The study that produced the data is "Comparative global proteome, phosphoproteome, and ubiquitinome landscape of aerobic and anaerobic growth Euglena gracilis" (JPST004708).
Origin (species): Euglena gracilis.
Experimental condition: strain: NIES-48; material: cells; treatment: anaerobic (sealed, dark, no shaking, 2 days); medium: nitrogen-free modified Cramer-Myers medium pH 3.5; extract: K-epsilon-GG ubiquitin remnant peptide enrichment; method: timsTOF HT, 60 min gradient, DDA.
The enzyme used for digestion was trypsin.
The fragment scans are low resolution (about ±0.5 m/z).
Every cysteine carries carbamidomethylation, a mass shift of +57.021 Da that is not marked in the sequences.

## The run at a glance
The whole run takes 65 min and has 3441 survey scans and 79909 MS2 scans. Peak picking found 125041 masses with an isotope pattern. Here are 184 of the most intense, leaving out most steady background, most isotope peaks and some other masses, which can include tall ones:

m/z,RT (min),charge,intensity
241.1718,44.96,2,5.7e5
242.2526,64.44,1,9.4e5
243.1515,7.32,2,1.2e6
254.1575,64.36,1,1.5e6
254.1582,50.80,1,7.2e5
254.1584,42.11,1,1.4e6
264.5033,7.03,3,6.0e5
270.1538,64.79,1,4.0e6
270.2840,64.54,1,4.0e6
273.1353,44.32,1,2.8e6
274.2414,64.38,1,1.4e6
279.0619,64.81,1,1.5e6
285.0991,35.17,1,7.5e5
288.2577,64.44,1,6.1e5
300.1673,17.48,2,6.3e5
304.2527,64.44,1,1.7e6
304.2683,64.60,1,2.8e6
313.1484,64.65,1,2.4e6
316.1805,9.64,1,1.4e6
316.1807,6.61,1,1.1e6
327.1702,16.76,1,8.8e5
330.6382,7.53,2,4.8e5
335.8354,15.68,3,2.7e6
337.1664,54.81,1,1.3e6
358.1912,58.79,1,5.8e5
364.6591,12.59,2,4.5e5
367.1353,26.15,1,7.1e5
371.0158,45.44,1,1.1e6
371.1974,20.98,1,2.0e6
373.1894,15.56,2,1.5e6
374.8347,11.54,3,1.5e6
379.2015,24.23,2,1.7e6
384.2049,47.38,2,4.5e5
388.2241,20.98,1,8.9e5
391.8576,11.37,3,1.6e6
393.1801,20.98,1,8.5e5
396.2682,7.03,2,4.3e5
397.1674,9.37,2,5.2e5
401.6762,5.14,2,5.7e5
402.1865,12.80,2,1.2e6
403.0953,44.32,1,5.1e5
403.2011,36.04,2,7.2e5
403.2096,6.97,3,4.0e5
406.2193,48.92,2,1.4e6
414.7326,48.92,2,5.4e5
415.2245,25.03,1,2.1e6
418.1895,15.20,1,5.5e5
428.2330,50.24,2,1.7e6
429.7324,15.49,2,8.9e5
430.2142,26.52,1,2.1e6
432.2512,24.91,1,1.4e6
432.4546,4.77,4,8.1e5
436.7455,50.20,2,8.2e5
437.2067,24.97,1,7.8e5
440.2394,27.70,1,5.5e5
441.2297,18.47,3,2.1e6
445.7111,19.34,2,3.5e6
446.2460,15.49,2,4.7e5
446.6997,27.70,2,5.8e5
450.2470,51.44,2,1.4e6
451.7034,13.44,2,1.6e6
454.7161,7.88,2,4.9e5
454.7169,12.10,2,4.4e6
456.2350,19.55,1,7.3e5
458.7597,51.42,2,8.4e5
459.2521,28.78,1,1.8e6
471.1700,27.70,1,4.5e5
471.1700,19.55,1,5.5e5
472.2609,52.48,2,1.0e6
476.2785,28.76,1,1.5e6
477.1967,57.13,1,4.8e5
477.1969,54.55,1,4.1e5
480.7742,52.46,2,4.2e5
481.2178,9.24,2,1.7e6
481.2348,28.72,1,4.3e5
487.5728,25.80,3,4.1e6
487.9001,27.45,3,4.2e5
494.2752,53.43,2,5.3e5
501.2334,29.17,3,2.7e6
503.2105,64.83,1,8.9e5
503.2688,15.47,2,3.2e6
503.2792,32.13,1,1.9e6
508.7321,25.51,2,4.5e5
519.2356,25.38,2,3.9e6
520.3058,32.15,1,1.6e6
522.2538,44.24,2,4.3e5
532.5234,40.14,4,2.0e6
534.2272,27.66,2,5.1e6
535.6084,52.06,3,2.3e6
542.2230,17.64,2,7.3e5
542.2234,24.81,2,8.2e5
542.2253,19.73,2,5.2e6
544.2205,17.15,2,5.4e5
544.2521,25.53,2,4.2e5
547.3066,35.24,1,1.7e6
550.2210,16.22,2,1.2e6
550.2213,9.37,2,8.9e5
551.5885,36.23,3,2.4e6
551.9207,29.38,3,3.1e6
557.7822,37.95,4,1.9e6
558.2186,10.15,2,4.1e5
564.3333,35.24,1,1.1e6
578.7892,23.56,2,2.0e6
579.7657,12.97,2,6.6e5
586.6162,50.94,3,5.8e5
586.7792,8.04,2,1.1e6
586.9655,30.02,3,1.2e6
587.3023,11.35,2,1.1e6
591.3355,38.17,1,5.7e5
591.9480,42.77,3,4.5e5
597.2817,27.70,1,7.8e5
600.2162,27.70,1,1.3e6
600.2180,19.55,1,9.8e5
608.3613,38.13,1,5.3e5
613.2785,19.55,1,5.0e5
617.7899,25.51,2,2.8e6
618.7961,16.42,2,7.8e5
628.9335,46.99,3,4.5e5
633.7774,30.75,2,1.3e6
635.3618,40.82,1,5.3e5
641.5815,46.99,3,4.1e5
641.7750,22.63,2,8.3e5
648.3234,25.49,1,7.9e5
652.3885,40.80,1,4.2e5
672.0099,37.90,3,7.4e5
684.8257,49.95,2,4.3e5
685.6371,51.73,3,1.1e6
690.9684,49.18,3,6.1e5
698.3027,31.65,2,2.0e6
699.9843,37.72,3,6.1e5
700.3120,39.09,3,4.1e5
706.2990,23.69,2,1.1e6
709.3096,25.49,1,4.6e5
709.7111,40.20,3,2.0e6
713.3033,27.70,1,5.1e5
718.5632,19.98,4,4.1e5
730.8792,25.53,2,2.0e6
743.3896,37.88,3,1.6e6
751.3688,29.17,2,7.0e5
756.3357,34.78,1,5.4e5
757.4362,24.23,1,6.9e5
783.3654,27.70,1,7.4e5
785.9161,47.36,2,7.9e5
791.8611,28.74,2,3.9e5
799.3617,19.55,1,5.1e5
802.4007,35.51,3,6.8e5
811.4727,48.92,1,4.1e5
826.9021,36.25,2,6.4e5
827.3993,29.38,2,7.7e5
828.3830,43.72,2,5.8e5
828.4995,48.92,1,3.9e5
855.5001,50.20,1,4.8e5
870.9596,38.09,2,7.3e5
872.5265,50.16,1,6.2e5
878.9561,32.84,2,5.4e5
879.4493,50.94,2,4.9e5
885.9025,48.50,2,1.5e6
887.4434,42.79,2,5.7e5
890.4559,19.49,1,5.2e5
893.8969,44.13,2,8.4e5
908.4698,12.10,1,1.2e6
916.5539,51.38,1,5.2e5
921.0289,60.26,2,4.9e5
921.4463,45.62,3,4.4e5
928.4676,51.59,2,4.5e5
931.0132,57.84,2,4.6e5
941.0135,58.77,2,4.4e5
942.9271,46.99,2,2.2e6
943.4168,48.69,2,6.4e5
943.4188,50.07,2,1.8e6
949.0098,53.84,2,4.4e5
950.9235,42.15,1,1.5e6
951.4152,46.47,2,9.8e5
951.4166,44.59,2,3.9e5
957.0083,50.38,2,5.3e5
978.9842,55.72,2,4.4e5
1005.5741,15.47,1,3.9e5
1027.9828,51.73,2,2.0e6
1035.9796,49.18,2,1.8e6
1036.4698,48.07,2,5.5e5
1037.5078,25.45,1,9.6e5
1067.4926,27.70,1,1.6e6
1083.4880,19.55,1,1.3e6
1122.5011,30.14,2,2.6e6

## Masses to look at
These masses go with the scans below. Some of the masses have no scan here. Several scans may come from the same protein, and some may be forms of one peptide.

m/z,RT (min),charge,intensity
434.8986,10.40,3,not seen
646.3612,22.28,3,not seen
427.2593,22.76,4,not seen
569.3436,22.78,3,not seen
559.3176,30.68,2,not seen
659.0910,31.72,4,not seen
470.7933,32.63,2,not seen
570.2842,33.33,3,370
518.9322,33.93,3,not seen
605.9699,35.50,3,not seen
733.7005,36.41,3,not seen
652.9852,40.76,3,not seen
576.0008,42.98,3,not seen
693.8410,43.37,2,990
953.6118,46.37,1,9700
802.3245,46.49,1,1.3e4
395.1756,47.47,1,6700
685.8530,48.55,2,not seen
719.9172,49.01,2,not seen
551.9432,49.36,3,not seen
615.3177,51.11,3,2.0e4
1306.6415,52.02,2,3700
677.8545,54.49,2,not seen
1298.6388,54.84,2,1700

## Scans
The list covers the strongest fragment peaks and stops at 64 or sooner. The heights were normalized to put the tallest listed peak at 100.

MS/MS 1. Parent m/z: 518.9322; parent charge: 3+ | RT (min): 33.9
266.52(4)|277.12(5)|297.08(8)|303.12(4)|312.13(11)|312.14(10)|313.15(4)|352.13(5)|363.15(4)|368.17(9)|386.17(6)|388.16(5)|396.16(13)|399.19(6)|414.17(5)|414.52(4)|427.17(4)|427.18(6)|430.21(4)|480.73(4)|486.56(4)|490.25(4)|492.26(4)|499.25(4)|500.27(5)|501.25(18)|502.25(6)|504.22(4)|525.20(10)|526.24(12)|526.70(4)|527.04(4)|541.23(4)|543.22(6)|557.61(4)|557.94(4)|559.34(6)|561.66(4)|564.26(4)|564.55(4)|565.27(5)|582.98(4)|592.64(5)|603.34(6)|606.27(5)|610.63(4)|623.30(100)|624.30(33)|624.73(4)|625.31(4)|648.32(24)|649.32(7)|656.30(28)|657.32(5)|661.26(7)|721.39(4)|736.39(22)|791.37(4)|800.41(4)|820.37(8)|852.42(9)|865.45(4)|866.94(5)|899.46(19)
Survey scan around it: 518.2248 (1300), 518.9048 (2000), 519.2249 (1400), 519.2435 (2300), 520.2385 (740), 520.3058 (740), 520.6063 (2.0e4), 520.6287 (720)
Matched peaks: y2 = 312.13 | y3 = 427.18 | y4 = 526.24 | y5 = 623.30 | y6 = 736.39 | y7 = 899.46 | b4 = 414.17 | b5 = 543.22 | b6 = 656.30 | y5-17 = 606.27 | b3-18 = 297.08 | b4-18 = 396.16 | b5-18 = 525.20 | y5+i = 624.30 | b6+i = 657.32
Rank 1: EQGVEIYLPVDHR
Certainty: confident
Close rivals: -

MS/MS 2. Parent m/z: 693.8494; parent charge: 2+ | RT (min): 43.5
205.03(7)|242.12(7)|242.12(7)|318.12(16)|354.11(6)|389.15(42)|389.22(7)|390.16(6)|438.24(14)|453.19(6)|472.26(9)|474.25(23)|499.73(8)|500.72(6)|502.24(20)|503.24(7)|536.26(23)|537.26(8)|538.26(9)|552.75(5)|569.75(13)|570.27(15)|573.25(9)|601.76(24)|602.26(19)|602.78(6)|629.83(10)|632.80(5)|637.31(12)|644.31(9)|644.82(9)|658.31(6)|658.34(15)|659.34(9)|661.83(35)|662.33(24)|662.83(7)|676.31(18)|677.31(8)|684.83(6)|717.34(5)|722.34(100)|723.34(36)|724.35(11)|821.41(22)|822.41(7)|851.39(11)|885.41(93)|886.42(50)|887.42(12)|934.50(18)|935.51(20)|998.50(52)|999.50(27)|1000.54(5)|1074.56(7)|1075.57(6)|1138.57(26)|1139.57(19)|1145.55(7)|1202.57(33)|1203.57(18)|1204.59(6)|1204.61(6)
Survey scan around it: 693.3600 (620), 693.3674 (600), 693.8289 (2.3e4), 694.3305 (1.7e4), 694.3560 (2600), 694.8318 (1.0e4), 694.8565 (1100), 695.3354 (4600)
Matched peaks: y4 = 536.26 | y5 = 722.34 | y6 = 885.41 | y7 = 998.50 | y7^2 = 499.73 | y8 = 1145.55 | y8^2 = 573.25 | y9 = 1202.57 | y9^2 = 601.76 | y10^2 = 658.34 | b3 = 242.12 | b5 = 502.24 | b7 = 851.39 | a5 = 474.25 | a6 = 637.31 | b4 or y3 = 389.15 | precursor-18^2 = 684.83 | b5+i = 503.24 | y4+i = 537.26 | y5+i = 723.34 | y6+i = 886.42 | y7+i = 999.50 | y9+i = 1203.57
Rank 1: AIGM(ox)LYWM(ox)LTR
Certainty: confident
Close rivals: -

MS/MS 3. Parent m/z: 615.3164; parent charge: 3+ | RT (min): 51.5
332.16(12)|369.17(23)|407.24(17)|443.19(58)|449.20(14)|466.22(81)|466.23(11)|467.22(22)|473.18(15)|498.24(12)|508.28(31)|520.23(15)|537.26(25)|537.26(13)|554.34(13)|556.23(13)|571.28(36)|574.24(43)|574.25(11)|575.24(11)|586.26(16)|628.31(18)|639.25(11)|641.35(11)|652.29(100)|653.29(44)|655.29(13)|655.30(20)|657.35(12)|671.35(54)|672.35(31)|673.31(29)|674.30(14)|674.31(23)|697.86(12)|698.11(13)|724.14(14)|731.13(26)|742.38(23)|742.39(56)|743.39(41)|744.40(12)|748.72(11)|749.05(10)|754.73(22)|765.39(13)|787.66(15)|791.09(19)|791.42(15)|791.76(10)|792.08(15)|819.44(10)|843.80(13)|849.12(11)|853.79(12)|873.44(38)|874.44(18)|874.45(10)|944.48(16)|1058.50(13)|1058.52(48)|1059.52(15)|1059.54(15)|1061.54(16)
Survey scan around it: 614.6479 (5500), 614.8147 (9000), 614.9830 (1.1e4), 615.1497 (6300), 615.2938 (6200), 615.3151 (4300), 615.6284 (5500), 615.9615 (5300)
Matched peaks: y3 = 407.24 | y4 = 508.28 | y5 = 671.35 | y6 = 742.39 | y7 = 873.44 | y8 = 944.48 | y8^2 = 473.18 | y10 = 1058.52 | y11^2 = 586.26 | y14^2 = 765.39 | b4 = 443.19 | b5 = 574.24 | b5-18 = 556.23 | b6-18 = 655.30 | y5+i = 672.35 | y7+i = 874.44 | y10+i = 1059.52
Rank 1: TVNQMVIGGAMAYTFLK
Certainty: confident
Close rivals: -

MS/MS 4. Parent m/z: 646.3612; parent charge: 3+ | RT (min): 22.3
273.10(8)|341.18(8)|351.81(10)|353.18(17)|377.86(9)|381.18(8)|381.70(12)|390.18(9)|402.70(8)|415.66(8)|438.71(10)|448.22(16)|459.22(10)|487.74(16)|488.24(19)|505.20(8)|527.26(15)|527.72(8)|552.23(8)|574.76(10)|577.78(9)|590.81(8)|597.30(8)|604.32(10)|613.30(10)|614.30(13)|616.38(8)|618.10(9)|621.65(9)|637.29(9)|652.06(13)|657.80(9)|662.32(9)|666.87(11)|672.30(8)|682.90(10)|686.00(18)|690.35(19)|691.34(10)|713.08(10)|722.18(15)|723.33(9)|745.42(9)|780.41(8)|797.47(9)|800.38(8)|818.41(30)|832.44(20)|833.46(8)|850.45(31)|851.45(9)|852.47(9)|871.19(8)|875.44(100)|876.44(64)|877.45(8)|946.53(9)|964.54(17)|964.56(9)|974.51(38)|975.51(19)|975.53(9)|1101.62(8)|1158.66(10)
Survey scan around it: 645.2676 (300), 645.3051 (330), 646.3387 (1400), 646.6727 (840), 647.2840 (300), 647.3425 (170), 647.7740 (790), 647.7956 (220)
Matched peaks: y4 = 448.22 | y5 = 690.35 | y7 = 818.41 | y8 = 875.44 | y9 = 974.51 | y9^2 = 488.24 | y11 = 1158.66 | b6^2 = 341.18 | b7^2 = 390.18 | b8 = 850.45 | b14^2 = 745.42 | y5-18 = 672.30 | y7-18 = 800.38 | b6-18 = 662.32 | b8-18 = 832.44 | b11-18 = 1101.62 | y5+i = 691.34 | b8+i = 851.45 | y8+i = 876.44 | y9+i = 975.51
Rank 1: EPEKPVVAIVGGAK(gg)VSDK
Certainty: confident
Close rivals: -

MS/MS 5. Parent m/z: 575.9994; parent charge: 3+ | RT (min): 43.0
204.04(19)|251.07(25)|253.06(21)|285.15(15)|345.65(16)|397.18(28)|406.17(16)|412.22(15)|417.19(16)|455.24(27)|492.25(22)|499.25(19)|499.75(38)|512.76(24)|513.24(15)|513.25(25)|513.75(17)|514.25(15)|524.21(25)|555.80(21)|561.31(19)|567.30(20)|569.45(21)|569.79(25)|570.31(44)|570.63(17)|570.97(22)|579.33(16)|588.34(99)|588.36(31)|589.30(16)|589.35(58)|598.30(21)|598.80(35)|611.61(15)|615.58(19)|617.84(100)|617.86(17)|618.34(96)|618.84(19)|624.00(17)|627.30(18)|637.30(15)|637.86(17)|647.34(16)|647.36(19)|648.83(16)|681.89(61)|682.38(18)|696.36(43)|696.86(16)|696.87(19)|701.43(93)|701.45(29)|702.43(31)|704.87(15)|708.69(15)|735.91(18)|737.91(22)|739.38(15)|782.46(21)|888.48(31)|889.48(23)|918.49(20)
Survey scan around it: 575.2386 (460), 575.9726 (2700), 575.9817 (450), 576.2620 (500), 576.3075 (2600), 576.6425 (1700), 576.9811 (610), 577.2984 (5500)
Matched peaks: y2 = 204.04 | y6 = 588.34 | y7 = 701.43 | y10^2 = 512.76 | y11^2 = 569.45 | y12^2 = 617.84 | y13^2 = 681.89 | b2 = 251.07 | b4 = 492.25 | b8 = 888.48 | b11^2 = 598.80 | b12^2 = 648.83 | b13-18^2 = 696.36
Rank 1: YSLKPIADHLGTLLGK
Certainty: confident
Close rivals: -

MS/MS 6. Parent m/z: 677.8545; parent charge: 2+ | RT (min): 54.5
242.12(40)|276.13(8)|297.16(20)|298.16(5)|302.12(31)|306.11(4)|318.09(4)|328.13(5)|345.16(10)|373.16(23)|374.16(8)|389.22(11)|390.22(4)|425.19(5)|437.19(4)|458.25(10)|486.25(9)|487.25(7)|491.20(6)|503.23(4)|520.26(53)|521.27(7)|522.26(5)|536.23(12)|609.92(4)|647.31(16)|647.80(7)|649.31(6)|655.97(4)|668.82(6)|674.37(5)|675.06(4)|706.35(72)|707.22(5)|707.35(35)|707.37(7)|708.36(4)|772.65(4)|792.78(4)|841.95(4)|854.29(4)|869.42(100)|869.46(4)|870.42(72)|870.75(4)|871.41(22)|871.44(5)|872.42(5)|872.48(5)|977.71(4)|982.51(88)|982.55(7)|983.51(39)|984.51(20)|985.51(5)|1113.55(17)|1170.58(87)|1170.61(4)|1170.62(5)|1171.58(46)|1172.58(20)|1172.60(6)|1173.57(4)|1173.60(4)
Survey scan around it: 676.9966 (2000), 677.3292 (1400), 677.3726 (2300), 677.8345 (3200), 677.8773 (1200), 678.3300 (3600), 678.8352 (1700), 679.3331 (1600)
Against scan 2, the neutral mass is about 31.99 Da lighter. Shared peaks include scan 2's b3. Moved by the same mass: that scan's y8 to 1113.55, y9 to 1170.58.
Matched peaks: y2 = 276.13 | y3 = 389.22 | y4 = 520.26 | y5 = 706.35 | y6 = 869.42 | y7 = 982.51 | y8 = 1113.55 | y9 = 1170.58 | b3 = 242.12 | b4 = 373.16 | b5 = 486.25 | b6 = 649.31 | y4-17 = 503.23 | a4 = 345.16 | a5 = 458.25 | precursor-18^2 = 668.82 | b4+i = 374.16 | y3+i = 390.22 | y4+i = 521.27 | y5+i = 707.22
Rank 1: AIGMLYWMLTR
Certainty: confident
Close rivals: -

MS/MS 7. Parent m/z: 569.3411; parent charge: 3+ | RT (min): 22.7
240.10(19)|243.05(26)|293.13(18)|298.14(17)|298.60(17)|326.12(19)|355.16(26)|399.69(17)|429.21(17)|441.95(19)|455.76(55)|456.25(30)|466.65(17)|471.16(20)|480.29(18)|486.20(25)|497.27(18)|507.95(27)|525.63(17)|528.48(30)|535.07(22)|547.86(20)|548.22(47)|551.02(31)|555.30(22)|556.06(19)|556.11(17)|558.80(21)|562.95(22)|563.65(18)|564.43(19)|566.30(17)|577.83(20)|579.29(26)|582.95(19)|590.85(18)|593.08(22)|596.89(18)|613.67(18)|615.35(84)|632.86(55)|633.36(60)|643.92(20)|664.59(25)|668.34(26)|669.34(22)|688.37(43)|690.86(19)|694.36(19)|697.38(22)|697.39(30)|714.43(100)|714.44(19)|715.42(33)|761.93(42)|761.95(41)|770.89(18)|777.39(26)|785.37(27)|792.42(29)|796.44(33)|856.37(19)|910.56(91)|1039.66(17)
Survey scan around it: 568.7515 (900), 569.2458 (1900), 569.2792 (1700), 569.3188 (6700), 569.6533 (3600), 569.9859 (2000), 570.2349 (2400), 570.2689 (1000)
Matched peaks: y7 = 615.35 | y8 = 714.43 | y10 = 910.56 | y10^2 = 455.76 | y13^2 = 633.36 | y14^2 = 697.39 | y15^2 = 761.93 | b6 = 668.34 | b7 = 796.44 | b13^2 = 688.37 | b9^2 or b15^3 = 497.27 | precursor-18^3 = 563.65
Rank 1: ALKEPEKPVVAIVGGAK
Certainty: confident
Close rivals: -

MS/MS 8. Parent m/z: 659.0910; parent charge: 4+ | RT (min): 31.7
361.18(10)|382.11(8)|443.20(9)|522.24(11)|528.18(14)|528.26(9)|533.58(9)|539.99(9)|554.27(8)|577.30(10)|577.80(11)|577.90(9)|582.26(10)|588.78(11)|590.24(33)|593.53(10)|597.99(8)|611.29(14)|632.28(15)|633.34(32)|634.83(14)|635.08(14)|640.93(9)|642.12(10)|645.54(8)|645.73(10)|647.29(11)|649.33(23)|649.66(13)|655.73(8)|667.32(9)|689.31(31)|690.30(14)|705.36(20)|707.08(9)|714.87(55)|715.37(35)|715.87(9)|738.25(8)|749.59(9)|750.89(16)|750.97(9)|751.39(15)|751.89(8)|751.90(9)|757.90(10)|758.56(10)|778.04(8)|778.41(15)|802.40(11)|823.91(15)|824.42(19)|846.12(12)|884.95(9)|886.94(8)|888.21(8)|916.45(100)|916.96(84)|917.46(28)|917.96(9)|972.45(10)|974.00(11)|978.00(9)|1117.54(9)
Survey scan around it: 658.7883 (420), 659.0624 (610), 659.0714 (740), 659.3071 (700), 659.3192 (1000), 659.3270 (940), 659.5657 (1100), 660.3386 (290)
Matched peaks: y6 = 577.30 | y7 = 705.36 | y12^2 = 633.34 | y13^2 = 714.87 | y14^2 = 750.89 | y15^2 = 823.91 | y17^2 = 888.21 | y18^2 = 916.96 | b4 = 443.20 | b5 = 590.24 | b6 = 689.31 | b7 = 802.40 | b6+i = 690.30
Rank 1: TVNQM(ox)VIGGAM(ox)AYTFLKAQGKSTGK
Certainty: confident
Close rivals: -

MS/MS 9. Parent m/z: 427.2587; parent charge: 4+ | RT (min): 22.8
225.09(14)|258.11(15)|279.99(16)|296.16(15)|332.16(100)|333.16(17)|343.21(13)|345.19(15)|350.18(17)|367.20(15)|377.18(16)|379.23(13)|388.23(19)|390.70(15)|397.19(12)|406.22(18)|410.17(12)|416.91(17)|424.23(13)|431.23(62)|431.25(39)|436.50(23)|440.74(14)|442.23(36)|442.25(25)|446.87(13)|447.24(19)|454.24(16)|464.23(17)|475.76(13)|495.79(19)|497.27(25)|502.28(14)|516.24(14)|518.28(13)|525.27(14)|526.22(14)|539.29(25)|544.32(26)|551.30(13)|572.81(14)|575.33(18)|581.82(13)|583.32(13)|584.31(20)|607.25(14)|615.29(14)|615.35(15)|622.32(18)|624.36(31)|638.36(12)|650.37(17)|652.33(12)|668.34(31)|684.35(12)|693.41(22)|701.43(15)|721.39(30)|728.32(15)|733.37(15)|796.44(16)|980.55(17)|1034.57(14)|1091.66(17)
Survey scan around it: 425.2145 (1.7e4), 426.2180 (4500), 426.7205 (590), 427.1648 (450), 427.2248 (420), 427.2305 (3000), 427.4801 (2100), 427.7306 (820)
Same neutral mass as scan 7, in a different charge state and at about the same time. The peaks in common include that scan's b6, b7 and y7.
Matched peaks: y4 = 332.16 | y5 = 431.23 | y6 = 544.32 | y7 = 615.35 | y12^2 = 584.31 | b4 = 442.23 | b5 = 539.29 | b6 = 668.34 | b7 = 796.44 | b10 = 1091.66 | b11^2 = 581.82 | b12^2 = 638.36 | y3-17 = 258.11 | b3-17 = 296.16 | b4-18 = 424.23 | b6-18 = 650.37 | b9^2 or b15^3 = 497.27 | y13-18^2 or y13-17^2 = 624.36
Rank 1: ALKEPEKPVVAIVGGAK
Certainty: confident
Close rivals: -

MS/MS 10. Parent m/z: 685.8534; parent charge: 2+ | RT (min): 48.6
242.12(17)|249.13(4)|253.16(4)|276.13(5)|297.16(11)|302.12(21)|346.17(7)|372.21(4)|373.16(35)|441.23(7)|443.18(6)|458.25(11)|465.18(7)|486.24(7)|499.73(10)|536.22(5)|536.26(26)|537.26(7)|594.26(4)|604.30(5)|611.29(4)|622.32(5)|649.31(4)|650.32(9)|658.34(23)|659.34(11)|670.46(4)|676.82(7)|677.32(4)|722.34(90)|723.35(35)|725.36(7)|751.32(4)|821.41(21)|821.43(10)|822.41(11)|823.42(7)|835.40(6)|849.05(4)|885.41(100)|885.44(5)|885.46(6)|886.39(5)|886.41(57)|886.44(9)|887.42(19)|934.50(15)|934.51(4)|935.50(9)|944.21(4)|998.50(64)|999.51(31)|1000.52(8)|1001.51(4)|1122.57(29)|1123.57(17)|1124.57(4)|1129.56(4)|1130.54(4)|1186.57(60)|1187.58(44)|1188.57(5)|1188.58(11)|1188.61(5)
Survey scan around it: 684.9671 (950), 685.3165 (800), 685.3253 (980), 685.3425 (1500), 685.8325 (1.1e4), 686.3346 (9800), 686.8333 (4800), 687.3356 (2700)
Relative to scan 2, this peptide measures about 15.99 Da lighter. Shared peaks include scan 2's b3, y4, y5, y6, y7 and y7^2. Moved by the same mass, divided by the ion's charge: that scan's b5 to 486.24, b7 to 835.40, y8 to 1129.56, y9 to 1186.57, y10^2 to 650.32.
Matched peaks: y2 = 276.13 | y4 = 536.26 | y5 = 722.34 | y6 = 885.41 | y6^2 = 443.18 | y7 = 998.50 | y7^2 = 499.73 | y8 = 1129.56 | y9 = 1186.57 | y10^2 = 650.32 | b3 = 242.12 | b4 = 373.16 | b5 = 486.24 | b6 = 649.31 | b7 = 835.40 | y3-17 = 372.21 | a5 = 458.25 | precursor-18^2 = 676.82 | y4+i = 537.26 | y5+i = 723.35 | y7+i = 999.51 | y9+i = 1187.58
Rank 1: AIGMLYWM(ox)LTR
Certainty: confident
Close rivals: -

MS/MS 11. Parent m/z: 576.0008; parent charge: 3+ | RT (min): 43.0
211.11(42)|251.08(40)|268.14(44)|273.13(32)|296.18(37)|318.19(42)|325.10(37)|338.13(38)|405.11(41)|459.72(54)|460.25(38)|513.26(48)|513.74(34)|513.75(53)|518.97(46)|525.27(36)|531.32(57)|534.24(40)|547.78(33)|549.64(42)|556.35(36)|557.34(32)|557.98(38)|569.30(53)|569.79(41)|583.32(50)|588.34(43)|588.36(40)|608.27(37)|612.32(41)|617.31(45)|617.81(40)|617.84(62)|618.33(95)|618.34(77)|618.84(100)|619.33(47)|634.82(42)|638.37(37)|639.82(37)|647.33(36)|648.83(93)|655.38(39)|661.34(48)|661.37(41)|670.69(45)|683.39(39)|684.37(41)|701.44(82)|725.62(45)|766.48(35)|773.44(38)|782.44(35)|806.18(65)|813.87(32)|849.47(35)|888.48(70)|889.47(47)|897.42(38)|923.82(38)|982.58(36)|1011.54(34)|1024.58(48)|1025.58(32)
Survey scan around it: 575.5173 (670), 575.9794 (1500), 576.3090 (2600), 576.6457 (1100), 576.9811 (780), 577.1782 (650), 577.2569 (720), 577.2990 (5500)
Same precursor as scan 5 and at about the same time. Recurring here: scan 5's b2, b8, b12^2, y6, y7, y11^2 and y12^2.
Matched peaks: y5 = 531.32 | y6 = 588.34 | y7 = 701.44 | y10 = 1024.58 | y11^2 = 569.30 | y12^2 = 618.33 | y15^2 = 782.44 | b2 = 251.08 | b7 = 773.44 | b8 = 888.48 | b9^2 = 513.75 | b12^2 = 648.83 | b8+i = 889.47 | y10+i = 1025.58
Rank 1: YSLKPIADHLGTLLGK
Certainty: confident
Close rivals: -

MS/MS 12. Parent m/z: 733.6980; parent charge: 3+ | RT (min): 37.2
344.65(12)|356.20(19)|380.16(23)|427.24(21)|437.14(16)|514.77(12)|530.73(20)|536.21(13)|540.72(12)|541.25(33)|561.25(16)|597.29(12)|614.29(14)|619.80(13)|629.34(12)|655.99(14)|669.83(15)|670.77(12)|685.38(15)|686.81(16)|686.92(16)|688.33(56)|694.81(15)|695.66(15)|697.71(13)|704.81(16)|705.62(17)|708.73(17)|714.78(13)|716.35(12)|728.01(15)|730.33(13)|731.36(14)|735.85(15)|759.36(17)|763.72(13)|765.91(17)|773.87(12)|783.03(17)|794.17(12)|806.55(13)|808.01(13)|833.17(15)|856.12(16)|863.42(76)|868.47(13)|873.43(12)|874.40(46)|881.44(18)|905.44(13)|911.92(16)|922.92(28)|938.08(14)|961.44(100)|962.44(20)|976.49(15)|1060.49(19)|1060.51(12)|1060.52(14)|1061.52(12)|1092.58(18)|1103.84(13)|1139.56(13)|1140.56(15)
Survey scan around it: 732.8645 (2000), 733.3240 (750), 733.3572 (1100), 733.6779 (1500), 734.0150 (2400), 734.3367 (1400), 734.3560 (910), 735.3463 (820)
Matched peaks: y5 = 541.25 | y6 = 688.33 | y7 = 759.36 | y8 = 874.40 | y9 = 961.44 | y10 = 1060.49 | y10^2 = 530.73 | y17^2 = 922.92 | b2 = 356.20 | b3 = 427.24 | b7 = 863.42 | b8 = 976.49 | b9 = 1139.56 | b10^2 = 619.80 | b6-18 = 730.33 | b6-17 = 731.36 | precursor-18^3 = 728.01 | y9+i = 962.44
Rank 1: K(gg)LASYADLYVSDAFGTAHR
Certainty: confident
Close rivals: -

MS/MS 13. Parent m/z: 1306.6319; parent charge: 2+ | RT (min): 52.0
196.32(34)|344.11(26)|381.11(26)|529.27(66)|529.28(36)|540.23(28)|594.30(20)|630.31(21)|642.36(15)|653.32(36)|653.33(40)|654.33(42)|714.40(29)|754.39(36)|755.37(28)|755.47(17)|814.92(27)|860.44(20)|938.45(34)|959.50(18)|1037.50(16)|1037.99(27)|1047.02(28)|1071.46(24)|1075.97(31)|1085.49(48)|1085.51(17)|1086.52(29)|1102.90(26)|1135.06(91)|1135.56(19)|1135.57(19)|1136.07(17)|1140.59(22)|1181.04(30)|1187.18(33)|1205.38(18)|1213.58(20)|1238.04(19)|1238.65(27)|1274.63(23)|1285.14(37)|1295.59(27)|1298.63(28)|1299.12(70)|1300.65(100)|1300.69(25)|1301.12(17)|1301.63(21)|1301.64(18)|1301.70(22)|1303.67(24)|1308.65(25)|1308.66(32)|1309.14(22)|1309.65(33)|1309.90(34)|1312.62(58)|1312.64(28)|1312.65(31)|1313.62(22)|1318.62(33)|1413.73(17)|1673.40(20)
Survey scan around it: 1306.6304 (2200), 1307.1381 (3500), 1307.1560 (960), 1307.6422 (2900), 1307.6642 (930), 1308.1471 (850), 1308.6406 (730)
Matched peaks: y5 = 529.27 | y6 = 642.36 | y8 = 860.44 | y12 = 1300.65 | y13 = 1413.73 | y19^2 = 1037.50 | y21^2 = 1135.06 | b3 = 344.11 | b5 = 540.23 | b6 = 653.33 | b7 = 754.39 | b10 = 1085.49 | b12 = 1312.62 | y10-17 = 1071.46 | b9-18 = 938.45 | b12-17 = 1295.59
Rank 1: DVEPVITSDENIPDDLM(ox)ALDIGPK
Certainty: fairly confident
Close rivals: -

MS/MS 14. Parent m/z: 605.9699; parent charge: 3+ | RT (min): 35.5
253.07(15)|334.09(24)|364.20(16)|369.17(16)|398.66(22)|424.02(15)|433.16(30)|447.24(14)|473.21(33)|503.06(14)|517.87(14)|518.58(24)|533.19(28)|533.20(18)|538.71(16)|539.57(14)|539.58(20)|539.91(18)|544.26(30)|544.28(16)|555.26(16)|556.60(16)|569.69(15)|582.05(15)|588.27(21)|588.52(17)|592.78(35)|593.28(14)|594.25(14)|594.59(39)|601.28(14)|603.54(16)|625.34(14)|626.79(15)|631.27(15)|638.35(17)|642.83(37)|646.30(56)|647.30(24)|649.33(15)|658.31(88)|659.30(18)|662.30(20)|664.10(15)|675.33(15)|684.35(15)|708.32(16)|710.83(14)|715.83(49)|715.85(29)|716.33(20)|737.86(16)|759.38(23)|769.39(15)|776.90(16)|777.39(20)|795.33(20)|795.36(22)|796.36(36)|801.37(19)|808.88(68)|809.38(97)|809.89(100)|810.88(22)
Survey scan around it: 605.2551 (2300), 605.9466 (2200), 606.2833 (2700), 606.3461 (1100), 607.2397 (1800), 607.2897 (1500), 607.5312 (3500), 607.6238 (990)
Matched peaks: y5 = 473.21 | y6 = 544.26 | y7 = 658.31 | y11^2 = 592.78 | y12^2 = 642.83 | y13^2 = 715.83 | y14^2 = 809.38 | b4 = 533.19 | b3-17 = 369.17 | b6 or y8 = 795.33 | y7+i = 659.30
Rank 1: AQWM(ox)VYLIHNAPGGSR
Certainty: confident
Close rivals: -

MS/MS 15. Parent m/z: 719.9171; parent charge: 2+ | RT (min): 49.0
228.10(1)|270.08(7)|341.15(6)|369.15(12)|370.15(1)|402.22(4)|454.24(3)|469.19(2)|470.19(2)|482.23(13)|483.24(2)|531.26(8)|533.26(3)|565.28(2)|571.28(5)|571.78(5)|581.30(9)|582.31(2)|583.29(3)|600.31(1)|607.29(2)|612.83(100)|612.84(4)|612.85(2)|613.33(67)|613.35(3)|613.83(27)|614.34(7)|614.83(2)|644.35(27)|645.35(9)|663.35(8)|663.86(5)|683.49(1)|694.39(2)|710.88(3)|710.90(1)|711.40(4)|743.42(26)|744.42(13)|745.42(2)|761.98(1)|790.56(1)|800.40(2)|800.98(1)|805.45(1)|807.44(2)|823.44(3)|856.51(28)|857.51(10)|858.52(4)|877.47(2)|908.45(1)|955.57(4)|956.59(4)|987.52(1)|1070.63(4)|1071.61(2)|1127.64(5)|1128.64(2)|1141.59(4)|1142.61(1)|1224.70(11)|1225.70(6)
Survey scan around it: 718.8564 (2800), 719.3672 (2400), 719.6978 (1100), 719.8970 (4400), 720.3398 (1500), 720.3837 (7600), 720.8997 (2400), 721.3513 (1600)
Matched peaks: y3 = 402.22 | y4 = 531.26 | y5 = 644.35 | y6 = 743.42 | y7 = 856.51 | y8 = 955.57 | y9 = 1070.63 | y10 = 1127.64 | y11 = 1224.70 | y11^2 = 612.83 | y12^2 = 663.35 | b4 = 369.15 | b6 = 583.29 | y2-18 = 270.08 | b6-18 = 565.28 | a4 = 341.15 | precursor-18^2 = 710.88 | b4+i = 370.15 | y5+i = 645.35 | y6+i = 744.42 | y7+i = 857.51 | y9+i = 1071.61 | y10+i = 1128.64 | y11+i = 1225.70
Rank 1: LTPGDVLVLENLR
Certainty: confident
Close rivals: -

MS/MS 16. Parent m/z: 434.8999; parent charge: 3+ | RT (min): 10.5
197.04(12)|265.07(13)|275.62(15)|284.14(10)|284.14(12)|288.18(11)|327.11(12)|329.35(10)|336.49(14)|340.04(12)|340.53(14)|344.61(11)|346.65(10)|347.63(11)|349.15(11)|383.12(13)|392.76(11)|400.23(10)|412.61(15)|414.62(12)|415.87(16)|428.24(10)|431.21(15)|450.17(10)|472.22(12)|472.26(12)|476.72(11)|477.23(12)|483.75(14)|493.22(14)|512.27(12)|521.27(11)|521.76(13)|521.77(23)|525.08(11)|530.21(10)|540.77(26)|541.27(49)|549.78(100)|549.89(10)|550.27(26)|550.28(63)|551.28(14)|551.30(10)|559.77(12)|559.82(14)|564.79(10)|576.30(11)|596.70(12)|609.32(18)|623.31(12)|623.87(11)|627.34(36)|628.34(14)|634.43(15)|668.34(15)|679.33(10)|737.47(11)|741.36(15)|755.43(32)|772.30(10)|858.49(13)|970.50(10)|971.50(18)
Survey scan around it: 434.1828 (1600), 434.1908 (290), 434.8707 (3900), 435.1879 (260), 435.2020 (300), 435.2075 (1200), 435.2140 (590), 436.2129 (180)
Matched peaks: y2 = 284.14 | y3 = 431.21 | y4 = 530.21 | y5 = 627.34 | y6 = 755.43 | y9^2 = 521.27 | y10^2 = 549.78 | y11^2 = 623.31 | y5-18 = 609.32 | y4-18 or y9-18^2 = 512.27 | y5+i = 628.34
Rank 1: GFGGQTKPVFHK
Certainty: confident
Close rivals: -

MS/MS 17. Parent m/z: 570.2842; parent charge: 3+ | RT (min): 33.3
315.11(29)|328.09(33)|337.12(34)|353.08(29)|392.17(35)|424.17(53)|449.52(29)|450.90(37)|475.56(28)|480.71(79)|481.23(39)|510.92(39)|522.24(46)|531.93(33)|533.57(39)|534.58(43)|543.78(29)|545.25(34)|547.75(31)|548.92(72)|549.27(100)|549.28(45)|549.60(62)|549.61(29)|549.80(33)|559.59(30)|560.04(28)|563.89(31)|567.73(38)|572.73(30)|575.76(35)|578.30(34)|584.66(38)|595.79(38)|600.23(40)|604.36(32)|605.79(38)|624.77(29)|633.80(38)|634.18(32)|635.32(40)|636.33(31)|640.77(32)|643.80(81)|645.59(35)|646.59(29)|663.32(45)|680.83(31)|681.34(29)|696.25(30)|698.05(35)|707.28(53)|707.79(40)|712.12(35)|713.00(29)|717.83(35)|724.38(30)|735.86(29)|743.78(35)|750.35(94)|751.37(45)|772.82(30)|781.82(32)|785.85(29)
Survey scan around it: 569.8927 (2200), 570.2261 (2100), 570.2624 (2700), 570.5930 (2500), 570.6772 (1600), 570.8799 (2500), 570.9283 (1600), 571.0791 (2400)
Matched peaks: y10^2 = 643.80 | y11^3 = 475.56 | b5 = 522.24 | b6 = 635.32 | b7 = 750.35 | b11^2 = 624.77 | b12^2 = 717.83 | b13^2 = 781.82 | b13-18^2 = 772.82 | b7+i = 751.37
Rank 1: DGIHVLDLHM(ox)TWQK
Certainty: confident
Close rivals: -

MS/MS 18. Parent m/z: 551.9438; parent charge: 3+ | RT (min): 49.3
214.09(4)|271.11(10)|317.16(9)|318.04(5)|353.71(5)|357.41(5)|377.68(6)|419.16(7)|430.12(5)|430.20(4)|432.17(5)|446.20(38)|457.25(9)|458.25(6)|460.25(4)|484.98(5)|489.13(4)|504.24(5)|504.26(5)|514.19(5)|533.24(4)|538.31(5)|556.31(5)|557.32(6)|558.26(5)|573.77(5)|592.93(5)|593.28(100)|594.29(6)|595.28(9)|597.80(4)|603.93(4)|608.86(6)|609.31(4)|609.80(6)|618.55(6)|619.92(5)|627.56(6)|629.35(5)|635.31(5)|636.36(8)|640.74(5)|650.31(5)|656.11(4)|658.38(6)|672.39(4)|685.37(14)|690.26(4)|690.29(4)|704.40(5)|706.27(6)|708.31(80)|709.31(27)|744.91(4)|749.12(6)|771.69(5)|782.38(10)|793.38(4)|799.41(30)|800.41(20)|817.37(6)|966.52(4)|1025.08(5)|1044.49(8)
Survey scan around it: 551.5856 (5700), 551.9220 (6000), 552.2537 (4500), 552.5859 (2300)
Matched peaks: nothing assigned
Rank 1: no peptide assigned

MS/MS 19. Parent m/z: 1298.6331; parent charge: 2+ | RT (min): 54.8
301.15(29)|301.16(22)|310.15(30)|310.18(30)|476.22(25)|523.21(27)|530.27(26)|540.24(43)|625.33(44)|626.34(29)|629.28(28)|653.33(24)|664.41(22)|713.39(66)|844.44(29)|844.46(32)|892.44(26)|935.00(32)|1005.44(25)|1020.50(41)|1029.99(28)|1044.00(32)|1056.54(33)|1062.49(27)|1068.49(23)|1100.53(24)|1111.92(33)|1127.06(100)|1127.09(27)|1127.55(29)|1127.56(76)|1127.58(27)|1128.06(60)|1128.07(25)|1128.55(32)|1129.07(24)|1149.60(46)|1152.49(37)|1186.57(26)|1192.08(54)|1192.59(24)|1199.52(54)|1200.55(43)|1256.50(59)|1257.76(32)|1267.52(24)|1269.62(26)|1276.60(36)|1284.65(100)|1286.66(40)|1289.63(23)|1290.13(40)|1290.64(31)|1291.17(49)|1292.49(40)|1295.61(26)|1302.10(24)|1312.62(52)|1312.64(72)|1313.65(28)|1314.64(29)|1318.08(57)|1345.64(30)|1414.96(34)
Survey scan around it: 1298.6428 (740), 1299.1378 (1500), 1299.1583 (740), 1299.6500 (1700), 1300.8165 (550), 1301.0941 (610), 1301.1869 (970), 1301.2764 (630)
Relative to scan 13, the neutral mass is about 16.00 Da lighter. Shared peaks include that scan's b5, b6 and b12. Shifted by that mass, divided by the ion's charge: scan 13's y8 to 844.46, y12 to 1284.65, y21^2 to 1127.06.
Matched peaks: y3 = 301.15 | y7 = 713.39 | y8 = 844.46 | y12 = 1284.65 | y21^2 = 1127.06 | y22^2 = 1192.08 | b5 = 540.24 | b6 = 653.33 | b11 = 1199.52 | b12 = 1312.64 | y12-17 = 1267.52 | b5-17 = 523.21 | b10-17 = 1068.49 | b12-17 = 1295.61 | a6 or y6-17 = 625.33 | precursor-18^2 = 1289.63 | b11+i = 1200.55 | b12+i = 1313.65
Rank 1: DVEPVITSDENIPDDLMALDIGPK
Certainty: fairly confident
Close rivals: -

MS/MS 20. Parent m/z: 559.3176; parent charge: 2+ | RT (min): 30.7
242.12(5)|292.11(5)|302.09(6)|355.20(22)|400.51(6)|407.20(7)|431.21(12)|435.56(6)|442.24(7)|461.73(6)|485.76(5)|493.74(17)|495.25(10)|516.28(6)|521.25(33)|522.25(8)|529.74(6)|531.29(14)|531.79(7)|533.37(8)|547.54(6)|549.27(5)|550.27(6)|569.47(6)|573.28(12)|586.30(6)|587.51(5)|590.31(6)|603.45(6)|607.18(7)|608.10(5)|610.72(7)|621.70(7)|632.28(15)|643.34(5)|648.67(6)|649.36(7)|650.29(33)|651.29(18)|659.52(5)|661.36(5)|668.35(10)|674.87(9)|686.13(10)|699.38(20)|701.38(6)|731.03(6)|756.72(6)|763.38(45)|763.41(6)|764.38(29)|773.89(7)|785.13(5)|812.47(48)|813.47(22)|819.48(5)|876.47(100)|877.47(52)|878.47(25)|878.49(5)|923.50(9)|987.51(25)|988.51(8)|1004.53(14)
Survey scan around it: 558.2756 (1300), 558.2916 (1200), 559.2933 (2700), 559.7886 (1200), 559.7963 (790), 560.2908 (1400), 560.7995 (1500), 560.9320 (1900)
Matched peaks: y3 = 407.20 | y4 = 521.25 | y5 = 650.29 | y6 = 763.38 | y7 = 876.47 | y8 = 1004.53 | b3 = 355.20 | y5-18 = 632.28 | y8-17 = 987.51 | y8-18^2 = 493.74 | precursor-18^2 = 550.27 | y4+i = 522.25 | y5+i = 651.29 | y7+i = 877.47 | y8-17+i = 988.51
Rank 1: IQLLENM(ox)LK
Certainty: confident
Close rivals: -

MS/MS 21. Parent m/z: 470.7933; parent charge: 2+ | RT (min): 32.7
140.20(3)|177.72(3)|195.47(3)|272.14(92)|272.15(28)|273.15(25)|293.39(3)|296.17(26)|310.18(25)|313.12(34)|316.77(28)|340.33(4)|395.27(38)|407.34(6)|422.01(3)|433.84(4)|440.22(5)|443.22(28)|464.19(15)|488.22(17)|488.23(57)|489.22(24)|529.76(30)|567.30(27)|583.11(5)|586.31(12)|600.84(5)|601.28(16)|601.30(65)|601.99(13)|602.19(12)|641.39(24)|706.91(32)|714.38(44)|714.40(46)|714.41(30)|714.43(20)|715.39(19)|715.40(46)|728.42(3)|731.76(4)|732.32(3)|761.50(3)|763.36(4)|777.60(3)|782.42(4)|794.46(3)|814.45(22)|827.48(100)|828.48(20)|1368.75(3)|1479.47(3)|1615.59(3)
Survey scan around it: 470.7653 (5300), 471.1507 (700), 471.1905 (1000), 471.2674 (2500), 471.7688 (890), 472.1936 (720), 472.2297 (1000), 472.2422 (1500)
Matched peaks: y2 = 272.14 | y4 = 488.23 | y5 = 601.30 | y6 = 714.40 | y7 = 827.48 | b3 = 340.33 | a6 = 641.39 | y4+i = 489.22 | y7+i = 828.48
Rank 1: ILLITDPR
Certainty: fairly confident
Close rivals: -

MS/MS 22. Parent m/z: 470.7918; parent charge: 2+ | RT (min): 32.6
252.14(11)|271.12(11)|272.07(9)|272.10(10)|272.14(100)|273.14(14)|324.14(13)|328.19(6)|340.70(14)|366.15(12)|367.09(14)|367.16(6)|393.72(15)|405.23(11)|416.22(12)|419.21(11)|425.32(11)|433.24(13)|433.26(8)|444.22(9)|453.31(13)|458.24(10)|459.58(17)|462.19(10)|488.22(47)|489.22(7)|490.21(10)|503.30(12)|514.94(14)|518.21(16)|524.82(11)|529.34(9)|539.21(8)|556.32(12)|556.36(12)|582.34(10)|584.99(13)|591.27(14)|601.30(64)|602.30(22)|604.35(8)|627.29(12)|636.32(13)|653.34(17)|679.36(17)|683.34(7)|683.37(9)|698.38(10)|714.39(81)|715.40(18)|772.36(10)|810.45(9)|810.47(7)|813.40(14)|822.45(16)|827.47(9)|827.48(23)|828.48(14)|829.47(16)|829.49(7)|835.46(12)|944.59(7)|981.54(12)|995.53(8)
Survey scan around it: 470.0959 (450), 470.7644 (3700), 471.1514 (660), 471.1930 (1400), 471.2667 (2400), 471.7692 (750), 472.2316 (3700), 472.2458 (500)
Same precursor as scan 21 and at about the same time. Recurring here: scan 21's y2, y4, y5, y6 and y7.
Matched peaks: y2 = 272.14 | y4 = 488.22 | y5 = 601.30 | y6 = 714.39 | y7 = 827.48 | b4 = 453.31 | y7-17 = 810.45 | y4+i = 489.22 | y5+i = 602.30 | y6+i = 715.40 | y7+i = 828.48
Rank 1: ILLITDPR
Certainty: confident
Close rivals: -

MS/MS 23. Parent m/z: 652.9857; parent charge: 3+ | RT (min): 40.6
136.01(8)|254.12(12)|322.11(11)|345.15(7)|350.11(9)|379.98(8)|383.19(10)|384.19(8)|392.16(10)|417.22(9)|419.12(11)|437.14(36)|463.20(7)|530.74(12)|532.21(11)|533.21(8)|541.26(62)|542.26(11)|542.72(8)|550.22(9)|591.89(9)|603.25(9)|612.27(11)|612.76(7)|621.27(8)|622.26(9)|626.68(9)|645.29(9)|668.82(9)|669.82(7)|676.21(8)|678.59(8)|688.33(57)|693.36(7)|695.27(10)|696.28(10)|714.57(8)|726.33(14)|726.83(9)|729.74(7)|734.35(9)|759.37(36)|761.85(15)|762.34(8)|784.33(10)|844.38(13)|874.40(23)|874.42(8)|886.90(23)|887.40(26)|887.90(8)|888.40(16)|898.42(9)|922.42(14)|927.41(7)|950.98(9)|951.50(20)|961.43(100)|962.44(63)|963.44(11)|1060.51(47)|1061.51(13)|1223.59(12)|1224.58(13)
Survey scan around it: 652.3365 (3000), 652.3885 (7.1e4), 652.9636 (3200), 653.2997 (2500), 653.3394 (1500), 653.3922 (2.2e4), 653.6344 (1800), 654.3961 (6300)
Relative to scan 12, the neutral mass is about 242.14 Da lighter. The peaks in common include that scan's y5, y6, y7, y8, y9, y10, y10^2 and y17^2. Moved by the same mass: scan 12's b7 to 621.27 (b6 here), b8 to 734.35 (b7 here).
Matched peaks: y3 = 383.19 | y5 = 541.26 | y6 = 688.33 | y6^2 = 345.15 | y7 = 759.37 | y8 = 874.40 | y9 = 961.43 | y10 = 1060.51 | y10^2 = 530.74 | y11 = 1223.59 | y11^2 = 612.27 | y12^2 = 668.82 | y13^2 = 726.33 | y14^2 = 761.85 | y16^2 = 887.40 | y16^3 = 591.89 | y17^2 = 922.42 | b6 = 621.27 | b7 = 734.35 | b10^2 = 542.72 | b3-18 = 254.12 | b4-18 = 417.22 | b6-18 or y11-18^2 = 603.25 | Y immonium = 136.01 | y9+i = 962.44 | y10+i = 1061.51
Rank 1: LASYADLYVSDAFGTAHR
Certainty: confident
Close rivals: -

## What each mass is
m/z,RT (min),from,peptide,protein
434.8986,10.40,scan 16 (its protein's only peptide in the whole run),GFGGQTKPVFHK,60S large subunit ribosomal protein eL42 (A0A7L5NT38) (rests on one peptide)
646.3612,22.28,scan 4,EPEKPVVAIVGGAK(gg)VSDK,PGKS
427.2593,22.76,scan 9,ALKEPEKPVVAIVGGAK,PGKS
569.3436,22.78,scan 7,ALKEPEKPVVAIVGGAK,PGKS
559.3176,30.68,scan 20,IQLLENM(ox)LK,PGKS
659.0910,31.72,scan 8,TVNQM(ox)VIGGAM(ox)AYTFLKAQGKSTGK,PGKS
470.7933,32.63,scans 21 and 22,ILLITDPR,Small ribosomal subunit protein uS2 (A0A7L5NSZ5)
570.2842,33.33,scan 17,DGIHVLDLHM(ox)TWQK,Small ribosomal subunit protein uS2 (A0A7L5NSZ5)
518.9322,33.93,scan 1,EQGVEIYLPVDHR,PGKS
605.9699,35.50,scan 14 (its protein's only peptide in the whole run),AQWM(ox)VYLIHNAPGGSR,WSD2 (rests on one peptide)
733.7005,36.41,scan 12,K(gg)LASYADLYVSDAFGTAHR,PGKS
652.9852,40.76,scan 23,LASYADLYVSDAFGTAHR,PGKS
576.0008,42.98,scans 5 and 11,YSLKPIADHLGTLLGK,PGKS
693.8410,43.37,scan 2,AIGM(ox)LYWM(ox)LTR,Small ribosomal subunit protein uS2 (A0A7L5NSZ5)
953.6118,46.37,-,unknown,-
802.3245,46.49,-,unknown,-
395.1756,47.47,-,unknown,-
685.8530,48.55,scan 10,AIGMLYWM(ox)LTR,Small ribosomal subunit protein uS2 (A0A7L5NSZ5)
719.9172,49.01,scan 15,LTPGDVLVLENLR,PGKS
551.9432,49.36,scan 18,unknown,-
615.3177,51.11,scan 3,TVNQMVIGGAMAYTFLK,PGKS
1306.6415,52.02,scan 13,DVEPVITSDENIPDDLM(ox)ALDIGPK,PGKS
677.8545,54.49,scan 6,AIGMLYWMLTR,Small ribosomal subunit protein uS2 (A0A7L5NSZ5)
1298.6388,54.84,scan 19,DVEPVITSDENIPDDLMALDIGPK,PGKS

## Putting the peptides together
- Scans 1, 3, 4, 5, 7, 8, 9, 11, 12, 13, 15, 19, 20 and 23: 11 peptides of Phosphoglycerate kinase (PGKS, Q66PT2, Euglena gracilis). These scans cover residues 78-93, 111-123, 142-160, 191-245, 274-286 and 293-316 of its 414 residues.
- Scans 2, 6, 10, 17, 21 and 22: 3 peptides of Small ribosomal subunit protein uS2 (A0A7L5NSZ5, Euglena gracilis). These scans cover residues 44-57, 121-128 and 170-180 of its 261 residues.